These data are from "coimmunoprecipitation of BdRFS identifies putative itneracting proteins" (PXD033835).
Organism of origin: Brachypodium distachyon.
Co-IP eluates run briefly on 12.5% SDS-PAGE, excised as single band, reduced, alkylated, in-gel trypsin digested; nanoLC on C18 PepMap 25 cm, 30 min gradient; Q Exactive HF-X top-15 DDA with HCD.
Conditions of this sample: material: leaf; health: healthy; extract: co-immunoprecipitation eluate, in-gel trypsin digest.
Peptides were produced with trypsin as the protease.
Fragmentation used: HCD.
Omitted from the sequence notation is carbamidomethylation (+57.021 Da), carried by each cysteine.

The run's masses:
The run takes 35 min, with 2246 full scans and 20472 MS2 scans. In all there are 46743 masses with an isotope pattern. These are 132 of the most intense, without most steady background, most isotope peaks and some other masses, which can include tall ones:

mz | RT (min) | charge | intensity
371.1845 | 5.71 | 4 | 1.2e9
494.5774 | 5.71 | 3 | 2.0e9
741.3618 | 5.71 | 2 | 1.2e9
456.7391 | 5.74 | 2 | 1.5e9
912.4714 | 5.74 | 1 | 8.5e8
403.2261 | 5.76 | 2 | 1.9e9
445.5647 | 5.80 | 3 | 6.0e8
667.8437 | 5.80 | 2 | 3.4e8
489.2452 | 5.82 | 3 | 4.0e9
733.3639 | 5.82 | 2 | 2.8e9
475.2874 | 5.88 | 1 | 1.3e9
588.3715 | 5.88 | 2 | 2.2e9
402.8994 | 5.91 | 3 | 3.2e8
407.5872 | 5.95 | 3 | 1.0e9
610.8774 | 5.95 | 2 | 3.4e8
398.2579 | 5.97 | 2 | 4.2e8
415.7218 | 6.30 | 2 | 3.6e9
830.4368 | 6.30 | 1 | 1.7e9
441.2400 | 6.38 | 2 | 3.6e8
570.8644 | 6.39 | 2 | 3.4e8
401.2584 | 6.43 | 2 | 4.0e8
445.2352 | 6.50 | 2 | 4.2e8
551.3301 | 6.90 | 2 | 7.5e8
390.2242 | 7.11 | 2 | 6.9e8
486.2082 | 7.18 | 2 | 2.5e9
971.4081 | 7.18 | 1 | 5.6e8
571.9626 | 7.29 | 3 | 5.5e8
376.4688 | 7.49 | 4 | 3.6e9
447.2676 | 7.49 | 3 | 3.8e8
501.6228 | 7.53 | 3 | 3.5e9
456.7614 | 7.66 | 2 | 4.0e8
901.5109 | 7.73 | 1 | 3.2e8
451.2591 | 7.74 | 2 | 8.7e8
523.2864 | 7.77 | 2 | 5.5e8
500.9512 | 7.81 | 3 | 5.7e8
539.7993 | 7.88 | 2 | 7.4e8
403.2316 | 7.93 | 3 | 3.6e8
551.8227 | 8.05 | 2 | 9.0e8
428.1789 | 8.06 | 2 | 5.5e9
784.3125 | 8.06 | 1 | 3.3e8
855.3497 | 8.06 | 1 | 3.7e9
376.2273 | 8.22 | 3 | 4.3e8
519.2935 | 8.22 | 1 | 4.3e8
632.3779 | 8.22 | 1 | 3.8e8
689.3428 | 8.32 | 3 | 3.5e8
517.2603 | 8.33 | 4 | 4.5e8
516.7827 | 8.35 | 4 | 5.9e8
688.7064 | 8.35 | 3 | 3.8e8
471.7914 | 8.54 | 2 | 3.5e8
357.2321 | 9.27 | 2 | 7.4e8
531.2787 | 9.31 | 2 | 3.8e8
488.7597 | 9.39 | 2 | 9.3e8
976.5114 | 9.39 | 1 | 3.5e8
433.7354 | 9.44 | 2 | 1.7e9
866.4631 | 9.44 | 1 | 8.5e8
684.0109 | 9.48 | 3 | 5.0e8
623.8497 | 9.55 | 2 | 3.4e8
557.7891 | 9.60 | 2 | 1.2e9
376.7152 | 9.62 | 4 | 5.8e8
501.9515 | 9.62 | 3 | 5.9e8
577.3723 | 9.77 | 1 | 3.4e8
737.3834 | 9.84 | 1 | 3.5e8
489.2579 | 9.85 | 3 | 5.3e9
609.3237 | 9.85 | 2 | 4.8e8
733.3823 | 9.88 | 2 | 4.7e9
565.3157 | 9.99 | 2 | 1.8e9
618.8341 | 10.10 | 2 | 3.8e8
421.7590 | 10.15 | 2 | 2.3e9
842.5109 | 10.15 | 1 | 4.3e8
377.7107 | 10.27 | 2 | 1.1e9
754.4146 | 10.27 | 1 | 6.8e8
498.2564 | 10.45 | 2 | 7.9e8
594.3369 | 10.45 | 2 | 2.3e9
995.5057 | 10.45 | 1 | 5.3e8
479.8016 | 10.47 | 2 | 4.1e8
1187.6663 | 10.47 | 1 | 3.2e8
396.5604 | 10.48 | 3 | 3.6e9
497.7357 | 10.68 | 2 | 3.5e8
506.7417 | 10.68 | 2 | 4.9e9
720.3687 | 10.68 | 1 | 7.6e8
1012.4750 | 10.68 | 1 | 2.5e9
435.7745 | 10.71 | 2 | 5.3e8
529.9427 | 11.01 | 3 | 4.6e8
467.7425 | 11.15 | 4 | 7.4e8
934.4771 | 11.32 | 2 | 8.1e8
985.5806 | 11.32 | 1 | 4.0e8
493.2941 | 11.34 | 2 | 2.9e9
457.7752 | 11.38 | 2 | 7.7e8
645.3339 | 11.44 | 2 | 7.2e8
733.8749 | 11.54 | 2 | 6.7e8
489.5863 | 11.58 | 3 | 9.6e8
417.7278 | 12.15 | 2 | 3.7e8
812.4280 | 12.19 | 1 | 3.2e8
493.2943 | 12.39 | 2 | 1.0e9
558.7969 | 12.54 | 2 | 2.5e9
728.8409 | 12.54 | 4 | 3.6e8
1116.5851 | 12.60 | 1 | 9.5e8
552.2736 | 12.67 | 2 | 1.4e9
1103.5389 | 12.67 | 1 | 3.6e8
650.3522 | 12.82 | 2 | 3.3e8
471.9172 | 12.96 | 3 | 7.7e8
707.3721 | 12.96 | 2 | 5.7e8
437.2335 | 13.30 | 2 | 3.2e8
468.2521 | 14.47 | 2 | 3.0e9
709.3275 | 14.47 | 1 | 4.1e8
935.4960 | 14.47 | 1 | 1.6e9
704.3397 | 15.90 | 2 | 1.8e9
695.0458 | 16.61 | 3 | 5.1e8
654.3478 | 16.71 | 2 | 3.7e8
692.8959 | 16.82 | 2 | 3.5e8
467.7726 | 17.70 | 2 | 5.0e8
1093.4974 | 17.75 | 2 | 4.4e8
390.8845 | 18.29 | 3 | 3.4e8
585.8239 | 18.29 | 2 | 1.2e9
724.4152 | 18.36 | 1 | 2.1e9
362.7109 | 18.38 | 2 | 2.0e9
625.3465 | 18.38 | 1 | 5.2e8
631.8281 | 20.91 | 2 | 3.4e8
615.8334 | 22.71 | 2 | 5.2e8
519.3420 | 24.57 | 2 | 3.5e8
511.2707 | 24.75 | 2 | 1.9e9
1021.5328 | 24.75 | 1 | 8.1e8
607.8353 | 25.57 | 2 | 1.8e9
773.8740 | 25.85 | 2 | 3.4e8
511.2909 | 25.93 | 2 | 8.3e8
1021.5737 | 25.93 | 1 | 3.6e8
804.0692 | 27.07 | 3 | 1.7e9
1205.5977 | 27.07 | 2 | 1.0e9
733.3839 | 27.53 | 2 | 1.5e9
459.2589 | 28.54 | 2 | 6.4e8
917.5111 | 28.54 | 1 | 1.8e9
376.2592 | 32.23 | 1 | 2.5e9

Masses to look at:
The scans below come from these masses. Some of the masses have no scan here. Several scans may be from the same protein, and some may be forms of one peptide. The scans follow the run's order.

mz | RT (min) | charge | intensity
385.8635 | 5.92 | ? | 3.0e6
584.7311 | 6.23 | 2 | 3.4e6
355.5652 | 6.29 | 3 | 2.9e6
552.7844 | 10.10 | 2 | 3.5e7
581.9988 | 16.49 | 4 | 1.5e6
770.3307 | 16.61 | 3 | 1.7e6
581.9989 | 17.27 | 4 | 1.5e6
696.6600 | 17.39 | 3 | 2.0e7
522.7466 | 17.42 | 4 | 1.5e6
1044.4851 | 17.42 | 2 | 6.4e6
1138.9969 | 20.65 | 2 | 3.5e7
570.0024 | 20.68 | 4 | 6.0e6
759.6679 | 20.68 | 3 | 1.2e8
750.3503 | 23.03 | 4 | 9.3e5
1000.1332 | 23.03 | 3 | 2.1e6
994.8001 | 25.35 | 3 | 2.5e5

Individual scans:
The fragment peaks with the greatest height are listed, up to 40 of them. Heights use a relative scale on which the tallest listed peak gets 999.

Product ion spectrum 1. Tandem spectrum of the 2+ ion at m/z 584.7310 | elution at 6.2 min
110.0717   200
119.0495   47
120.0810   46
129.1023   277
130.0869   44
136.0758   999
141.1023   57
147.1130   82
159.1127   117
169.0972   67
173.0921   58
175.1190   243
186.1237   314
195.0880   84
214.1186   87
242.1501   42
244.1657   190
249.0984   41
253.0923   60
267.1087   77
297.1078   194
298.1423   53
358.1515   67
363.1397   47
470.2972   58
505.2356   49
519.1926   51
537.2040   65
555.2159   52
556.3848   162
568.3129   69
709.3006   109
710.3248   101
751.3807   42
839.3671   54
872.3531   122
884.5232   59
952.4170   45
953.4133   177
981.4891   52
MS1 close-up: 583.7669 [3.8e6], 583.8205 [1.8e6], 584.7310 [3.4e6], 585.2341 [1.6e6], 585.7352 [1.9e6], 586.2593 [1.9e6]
Ions assigned:
ion	m/z
y2	297.1078
b2	267.1087
b5	555.2159
b8	872.3531
b2-H2O	249.0984
b3-H2O	363.1397
b5-H2O	537.2040
Imm-H	110.0717
Imm-Y	136.0758
Best candidate: EHNSSPGYYD
Probability: 85%

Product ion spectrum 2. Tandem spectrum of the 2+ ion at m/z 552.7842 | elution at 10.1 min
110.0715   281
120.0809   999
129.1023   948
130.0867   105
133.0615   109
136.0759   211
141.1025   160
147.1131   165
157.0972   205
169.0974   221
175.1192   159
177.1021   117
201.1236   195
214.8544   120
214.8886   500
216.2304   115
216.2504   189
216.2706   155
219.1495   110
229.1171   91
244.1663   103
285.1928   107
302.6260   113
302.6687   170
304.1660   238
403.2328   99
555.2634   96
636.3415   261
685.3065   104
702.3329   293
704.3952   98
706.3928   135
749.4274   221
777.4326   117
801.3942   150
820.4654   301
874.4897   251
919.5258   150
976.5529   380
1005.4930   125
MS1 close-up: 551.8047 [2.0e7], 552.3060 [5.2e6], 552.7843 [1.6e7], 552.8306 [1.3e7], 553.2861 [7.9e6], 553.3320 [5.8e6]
Ions assigned:
ion	m/z
y1	133.0615
y4	555.2634
y5	702.3329
y6	801.3942
y8	1005.4930
b2	157.0972
b3	304.1660
b4	403.2328
b6	706.3928
y5-NH3	685.3065
a2	129.1023
Imm-H	110.0715
Imm-F	120.0809
Best candidate: VGFVFREHN
Probability: 99%

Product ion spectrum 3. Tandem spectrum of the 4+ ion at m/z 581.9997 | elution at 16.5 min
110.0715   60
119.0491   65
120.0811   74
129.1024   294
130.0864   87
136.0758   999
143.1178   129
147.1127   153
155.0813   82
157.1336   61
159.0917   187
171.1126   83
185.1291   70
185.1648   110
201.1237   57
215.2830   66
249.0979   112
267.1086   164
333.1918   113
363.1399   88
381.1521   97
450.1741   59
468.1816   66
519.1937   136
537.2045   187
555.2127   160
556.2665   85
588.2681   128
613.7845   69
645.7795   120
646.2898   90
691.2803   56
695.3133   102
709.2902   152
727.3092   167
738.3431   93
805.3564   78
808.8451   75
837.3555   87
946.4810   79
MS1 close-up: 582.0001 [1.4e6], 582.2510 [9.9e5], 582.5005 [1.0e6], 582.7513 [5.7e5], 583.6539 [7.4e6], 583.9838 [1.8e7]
Ions assigned:
ion	m/z
y1	147.1127
y2	333.1918
y8++	588.2681
y9++	645.7795
y10++	727.3092
y11++	808.8451
y12++	837.3555
b2	267.1086
b3	381.1521
b4	468.1816
b5	555.2127
b7	709.2902
y1-H2O	129.1024
y1-NH3	130.0864
y8-CH4SO++	556.2665
y9-CH4SO++	613.7845
y10-CH4SO++	695.3133
y12-CH4SO++	805.3564
b2-H2O	249.0979
b3-H2O	363.1399
b4-H2O	450.1741
b5-H2O	537.2045
b7-H2O	691.2803
internal PG	155.0813
Imm-H	110.0715
Imm-Y	136.0758
Imm-W	159.0917
Best candidate: EHNSSPGYYDGRYW(diox)TM(ox)WK
Probability: 75%
Also possible: EHNSSPGYYDGRYWTM(ox)W(diox)K (prob. 5%)
Localization is not certain.

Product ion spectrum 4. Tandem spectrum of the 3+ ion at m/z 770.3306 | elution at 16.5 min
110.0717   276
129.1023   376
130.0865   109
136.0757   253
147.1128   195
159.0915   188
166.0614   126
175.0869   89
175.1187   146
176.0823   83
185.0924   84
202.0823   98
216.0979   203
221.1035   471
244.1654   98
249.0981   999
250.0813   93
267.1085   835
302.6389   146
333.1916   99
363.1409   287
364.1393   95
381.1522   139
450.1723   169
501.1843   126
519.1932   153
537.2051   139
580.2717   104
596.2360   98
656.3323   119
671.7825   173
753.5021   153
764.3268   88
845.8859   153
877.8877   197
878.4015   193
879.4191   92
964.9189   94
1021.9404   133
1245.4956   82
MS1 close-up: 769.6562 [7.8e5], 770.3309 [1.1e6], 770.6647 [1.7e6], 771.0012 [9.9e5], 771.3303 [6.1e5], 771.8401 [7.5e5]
Ions assigned:
ion	m/z
y1	147.1128
y2	333.1916
y8++	580.2717
y13++	877.8877
y15++	964.9189
y16++	1021.9404
b2	267.1085
b3	381.1522
y1-H2O	129.1023
y1-NH3	130.0865
b2-H2O	249.0981
b3-H2O	363.1409
b4-H2O	450.1723
b5-H2O	537.2051
precursor-H2O+++	764.3268
internal SP	185.0924
internal NS	202.0823
internal PGYYD	596.2360
Imm-H	110.0717
Imm-Y	136.0757
Imm-W	159.0915
Best candidate: EHNSSPGYYDGRYW(diox)TMWK
Probability: 30%
Also possible: EHNSSPGYYDGRYWTM(diox)WK (prob. 5%)
Localization is not certain.

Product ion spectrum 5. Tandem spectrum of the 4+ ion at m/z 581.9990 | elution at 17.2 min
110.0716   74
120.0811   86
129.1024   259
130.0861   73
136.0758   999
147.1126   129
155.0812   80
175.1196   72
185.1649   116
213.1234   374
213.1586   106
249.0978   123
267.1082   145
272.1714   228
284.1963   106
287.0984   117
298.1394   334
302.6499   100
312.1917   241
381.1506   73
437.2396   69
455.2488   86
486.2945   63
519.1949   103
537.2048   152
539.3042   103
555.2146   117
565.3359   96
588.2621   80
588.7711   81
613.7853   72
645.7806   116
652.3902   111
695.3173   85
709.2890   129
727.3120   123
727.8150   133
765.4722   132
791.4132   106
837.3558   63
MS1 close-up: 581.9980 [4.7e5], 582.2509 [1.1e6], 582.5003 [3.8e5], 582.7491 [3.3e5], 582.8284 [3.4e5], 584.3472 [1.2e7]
Ions assigned:
ion	m/z
y1	147.1126
y8++	588.2621
y9++	645.7806
y10++	727.3120
y12++	837.3558
b2	267.1082
b3	381.1506
b5	555.2146
b7	709.2890
y1-H2O	129.1024
y1-NH3	130.0861
y9-CH4SO++	613.7853
y10-CH4SO++	695.3173
b2-H2O	249.0978
b5-H2O	537.2048
internal PG	155.0812
Imm-H	110.0716
Imm-Y	136.0758
y10++ M+1	727.8150
Best candidate: EHNSSPGYYDGRYWTM(ox)W(diox)K
Probability: 45%
Also possible: EHNSSPGYYDGRYW(diox)TM(ox)WK (prob. 45%)
Localization is not certain.

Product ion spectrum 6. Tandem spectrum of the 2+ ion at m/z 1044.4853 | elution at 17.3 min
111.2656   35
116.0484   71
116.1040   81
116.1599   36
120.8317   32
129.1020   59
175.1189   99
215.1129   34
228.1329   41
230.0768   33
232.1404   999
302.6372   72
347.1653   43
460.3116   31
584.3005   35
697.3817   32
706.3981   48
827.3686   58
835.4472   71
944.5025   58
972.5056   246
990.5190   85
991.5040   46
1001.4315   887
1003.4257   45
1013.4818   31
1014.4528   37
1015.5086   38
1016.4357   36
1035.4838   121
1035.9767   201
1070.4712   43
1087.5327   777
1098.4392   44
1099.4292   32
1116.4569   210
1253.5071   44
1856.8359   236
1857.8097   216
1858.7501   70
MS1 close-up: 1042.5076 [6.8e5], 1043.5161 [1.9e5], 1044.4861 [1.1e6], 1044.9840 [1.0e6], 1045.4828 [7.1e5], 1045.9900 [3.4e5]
Ions assigned:
ion	m/z
y1	175.1189
y2	232.1404
y3	347.1653
y7	827.3686
y9	1001.4315
y10	1116.4569
y11	1253.5071
b6	706.3981
b7	835.4472
b8	972.5056
b9	1087.5327
b16	1856.8359
y2-NH3	215.1129
y10-H2O	1098.4392
y10-NH3	1099.4292
a2	129.1020
precursor-H2O++	1035.4838
precursor-NH3++	1035.9767
Best candidate: VGFVFREHN(deam)SSPGYYDGR
Probability: 90%

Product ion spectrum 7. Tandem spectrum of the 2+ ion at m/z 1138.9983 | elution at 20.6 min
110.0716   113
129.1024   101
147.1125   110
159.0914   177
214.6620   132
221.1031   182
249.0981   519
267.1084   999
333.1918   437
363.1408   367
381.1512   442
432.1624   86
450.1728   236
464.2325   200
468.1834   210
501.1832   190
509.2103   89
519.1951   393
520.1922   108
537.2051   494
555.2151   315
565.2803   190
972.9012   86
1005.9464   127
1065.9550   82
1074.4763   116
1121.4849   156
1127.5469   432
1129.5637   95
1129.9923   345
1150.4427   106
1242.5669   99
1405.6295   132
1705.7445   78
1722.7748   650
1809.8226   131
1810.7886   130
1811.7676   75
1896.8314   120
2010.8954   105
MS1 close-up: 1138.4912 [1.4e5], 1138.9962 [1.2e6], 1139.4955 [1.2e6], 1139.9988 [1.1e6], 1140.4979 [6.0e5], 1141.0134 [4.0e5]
Against scan 1, this peptide measures about 1108.53 Da heavier. The peaks in common include scan 1's b2 and b5. Moved by the same mass: scan 1's y2 to 1405.6295 (y10 here).
Ions assigned:
ion	m/z
y1	147.1125
y2	333.1918
y3	464.2325
y4	565.2803
y8	1127.5469
y9	1242.5669
y10	1405.6295
y13	1722.7748
y15	1896.8314
y16	2010.8954
y16++	1005.9464
y17++	1074.4763
b2	267.1084
b3	381.1512
b4	468.1834
b5	555.2151
b10	1150.4427
b16++	972.9012
y1-H2O	129.1024
y13-NH3	1705.7445
b2-H2O	249.0981
b3-H2O	363.1408
b4-H2O	450.1728
b5-H2O	537.2051
b9-H2O++	509.2103
precursor-H2O++	1129.9923
Imm-H	110.0716
Imm-W	159.0914
Best candidate: EHNSSPGYYDGRYWTMWK
Probability: 99%

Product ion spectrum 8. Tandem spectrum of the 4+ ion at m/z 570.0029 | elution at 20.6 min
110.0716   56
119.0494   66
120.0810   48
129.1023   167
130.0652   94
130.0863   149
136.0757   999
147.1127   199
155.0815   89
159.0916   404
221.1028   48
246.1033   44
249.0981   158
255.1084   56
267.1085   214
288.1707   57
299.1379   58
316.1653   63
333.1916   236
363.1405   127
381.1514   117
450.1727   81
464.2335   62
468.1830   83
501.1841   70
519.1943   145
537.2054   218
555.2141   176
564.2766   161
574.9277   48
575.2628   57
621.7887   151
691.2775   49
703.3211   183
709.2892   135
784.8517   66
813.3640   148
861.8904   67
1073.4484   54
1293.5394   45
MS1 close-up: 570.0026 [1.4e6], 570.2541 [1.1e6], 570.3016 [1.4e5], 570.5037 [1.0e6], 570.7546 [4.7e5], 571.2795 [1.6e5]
Same neutral mass as scan 7, at another charge and at about the same time. Recurring here: that scan's b2, b3, b4, b5, y1, y2 and y3.
Ions assigned:
ion	m/z
y1	147.1127
y2	333.1916
y3	464.2335
y8++	564.2766
y9++	621.7887
y10++	703.3211
y11++	784.8517
y12++	813.3640
y13++	861.8904
y13+++	574.9277
b2	267.1085
b3	381.1514
b4	468.1830
b5	555.2141
b7	709.2892
y1-H2O	129.1023
y1-NH3	130.0863
y2-NH3	316.1653
b2-H2O	249.0981
b3-H2O	363.1405
b4-H2O	450.1727
b5-H2O	537.2054
b7-H2O	691.2775
internal PG	155.0815
Imm-H	110.0716
Imm-Y	136.0757
Imm-W	159.0916
y13+++ M+1	575.2628
Best candidate: EHNSSPGYYDGRYWTMWK
Probability: 99%

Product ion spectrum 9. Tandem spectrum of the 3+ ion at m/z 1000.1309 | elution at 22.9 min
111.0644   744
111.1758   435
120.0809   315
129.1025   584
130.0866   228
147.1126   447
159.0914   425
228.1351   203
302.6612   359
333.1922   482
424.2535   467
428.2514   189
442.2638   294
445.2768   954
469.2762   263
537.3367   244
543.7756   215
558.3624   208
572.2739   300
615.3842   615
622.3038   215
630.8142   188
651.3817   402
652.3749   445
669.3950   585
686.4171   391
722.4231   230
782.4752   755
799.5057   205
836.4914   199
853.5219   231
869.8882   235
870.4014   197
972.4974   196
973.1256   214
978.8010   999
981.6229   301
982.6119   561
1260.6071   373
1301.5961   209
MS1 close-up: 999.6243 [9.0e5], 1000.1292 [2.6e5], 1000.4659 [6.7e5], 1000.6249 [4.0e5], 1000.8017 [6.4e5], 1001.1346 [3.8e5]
Ions assigned:
ion	m/z
y1	147.1126
y2	333.1922
y8++	572.2739
y13++	869.8882
b8	972.4974
b9++	543.7756
b11	1260.6071
b11++	630.8142
y1-NH3	130.0866
b11-NH3++	622.3038
a2	129.1025
precursor-CH4SO+++	978.8010
Imm-F	120.0809
Imm-W	159.0914
Best candidate: VGFVFREHNSSPGYYDGRYWTM(ox)WK
Probability: 85%

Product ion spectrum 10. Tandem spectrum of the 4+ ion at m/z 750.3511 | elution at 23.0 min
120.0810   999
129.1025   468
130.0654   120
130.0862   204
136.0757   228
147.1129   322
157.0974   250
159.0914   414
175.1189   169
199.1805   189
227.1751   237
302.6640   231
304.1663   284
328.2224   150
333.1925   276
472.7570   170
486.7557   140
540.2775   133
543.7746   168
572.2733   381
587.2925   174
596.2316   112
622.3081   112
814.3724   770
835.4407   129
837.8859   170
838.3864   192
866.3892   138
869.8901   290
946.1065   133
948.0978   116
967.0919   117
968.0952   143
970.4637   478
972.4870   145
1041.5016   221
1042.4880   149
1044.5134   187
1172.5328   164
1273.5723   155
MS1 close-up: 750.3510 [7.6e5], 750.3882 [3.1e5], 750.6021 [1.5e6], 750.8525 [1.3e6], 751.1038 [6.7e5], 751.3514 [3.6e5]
Same neutral mass as scan 9, in a different charge state and at about the same time. Recurring here: that scan's b9++, y1, y2, y8++ and y13++.
Ions assigned:
ion	m/z
y1	147.1129
y2	333.1925
y8++	572.2733
y13++	869.8901
y22+++	948.0978
y23+++	967.0919
b2	157.0974
b3	304.1663
b7	835.4407
b8++	486.7557
b9++	543.7746
b10++	587.2925
y1-NH3	130.0862
y8-CH4SO++	540.2775
y13-CH4SO++	837.8859
a2	129.1025
internal PGYYD	596.2316
Imm-F	120.0810
Imm-Y	136.0757
Imm-W	159.0914
y13-CH4SO++ M+1	838.3864
Best candidate: VGFVFREHNSSPGYYDGRYWTM(ox)WK
Probability: 90%

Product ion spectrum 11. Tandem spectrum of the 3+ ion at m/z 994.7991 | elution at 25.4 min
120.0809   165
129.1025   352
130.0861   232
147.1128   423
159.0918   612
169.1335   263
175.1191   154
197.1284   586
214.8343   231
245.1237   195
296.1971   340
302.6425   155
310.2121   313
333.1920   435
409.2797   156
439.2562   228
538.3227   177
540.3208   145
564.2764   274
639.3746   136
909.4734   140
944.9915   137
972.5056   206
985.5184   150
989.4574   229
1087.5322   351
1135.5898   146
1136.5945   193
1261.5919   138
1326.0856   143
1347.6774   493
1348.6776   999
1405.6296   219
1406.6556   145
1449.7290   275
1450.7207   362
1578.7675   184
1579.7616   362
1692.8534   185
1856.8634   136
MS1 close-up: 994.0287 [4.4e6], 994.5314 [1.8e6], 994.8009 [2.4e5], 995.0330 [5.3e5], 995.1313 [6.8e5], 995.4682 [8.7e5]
Compared with scan 9, this peptide measures about 16.00 Da lighter. Shared peaks include scan 9's b8, y1 and y2. Moved by the same mass, divided by the ion's charge: that scan's y8++ to 564.2764.
Ions assigned:
ion	m/z
y1	147.1128
y2	333.1920
y8++	564.2764
y10	1405.6296
b8	972.5056
y1-NH3	130.0861
a2	129.1025
Imm-F	120.0809
Imm-W	159.0918
Best candidate: VGFVFREHNSSPGYYDGRYWTMWK
Probability: 60%

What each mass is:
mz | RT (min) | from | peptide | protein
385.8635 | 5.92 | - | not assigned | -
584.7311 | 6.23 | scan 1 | EHNSSPGYYD | Ribulose bisphosphate carboxylase small subunit, chloroplastic (I1IIT7)
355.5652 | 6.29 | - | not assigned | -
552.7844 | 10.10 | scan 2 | VGFVFREHN | Ribulose bisphosphate carboxylase small subunit, chloroplastic (I1IIT7)
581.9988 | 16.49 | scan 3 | EHNSSPGYYDGRYW(diox)TM(ox)WK (site uncertain) | Ribulose bisphosphate carboxylase small subunit, chloroplastic (I1IIT7)
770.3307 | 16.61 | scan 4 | EHNSSPGYYDGRYW(diox)TMWK (only a guess) | Ribulose bisphosphate carboxylase small subunit, chloroplastic (I1IIT7), if the peptide is right
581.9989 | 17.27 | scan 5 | EHNSSPGYYDGRYWTM(ox)W(diox)K (site uncertain) | Ribulose bisphosphate carboxylase small subunit, chloroplastic (I1IIT7)
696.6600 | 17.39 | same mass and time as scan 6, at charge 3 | VGFVFREHN(deam)SSPGYYDGR | Ribulose bisphosphate carboxylase small subunit, chloroplastic (I1IIT7)
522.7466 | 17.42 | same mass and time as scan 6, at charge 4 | VGFVFREHN(deam)SSPGYYDGR | Ribulose bisphosphate carboxylase small subunit, chloroplastic (I1IIT7)
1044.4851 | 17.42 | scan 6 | VGFVFREHN(deam)SSPGYYDGR | Ribulose bisphosphate carboxylase small subunit, chloroplastic (I1IIT7)
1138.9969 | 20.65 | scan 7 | EHNSSPGYYDGRYWTMWK | Ribulose bisphosphate carboxylase small subunit, chloroplastic (I1IIT7)
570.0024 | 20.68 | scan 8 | EHNSSPGYYDGRYWTMWK | Ribulose bisphosphate carboxylase small subunit, chloroplastic (I1IIT7)
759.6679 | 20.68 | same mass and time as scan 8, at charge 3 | EHNSSPGYYDGRYWTMWK | Ribulose bisphosphate carboxylase small subunit, chloroplastic (I1IIT7)
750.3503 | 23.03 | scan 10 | VGFVFREHNSSPGYYDGRYWTM(ox)WK | Ribulose bisphosphate carboxylase small subunit, chloroplastic (I1IIT7)
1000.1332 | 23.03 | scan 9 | VGFVFREHNSSPGYYDGRYWTM(ox)WK | Ribulose bisphosphate carboxylase small subunit, chloroplastic (I1IIT7)
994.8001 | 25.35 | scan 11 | VGFVFREHNSSPGYYDGRYWTMWK (uncertain) | Ribulose bisphosphate carboxylase small subunit, chloroplastic (I1IIT7), if the peptide is right

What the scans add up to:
- Scans 1, 2, 3, 5, 6, 7, 8, 9 and 10: 5 peptides of Ribulose bisphosphate carboxylase small subunit, chloroplastic (LOC100840557, I1IIT7). These scans cover residues 94-117 of its 175 residues. Scans 4 and 11 may belong here too.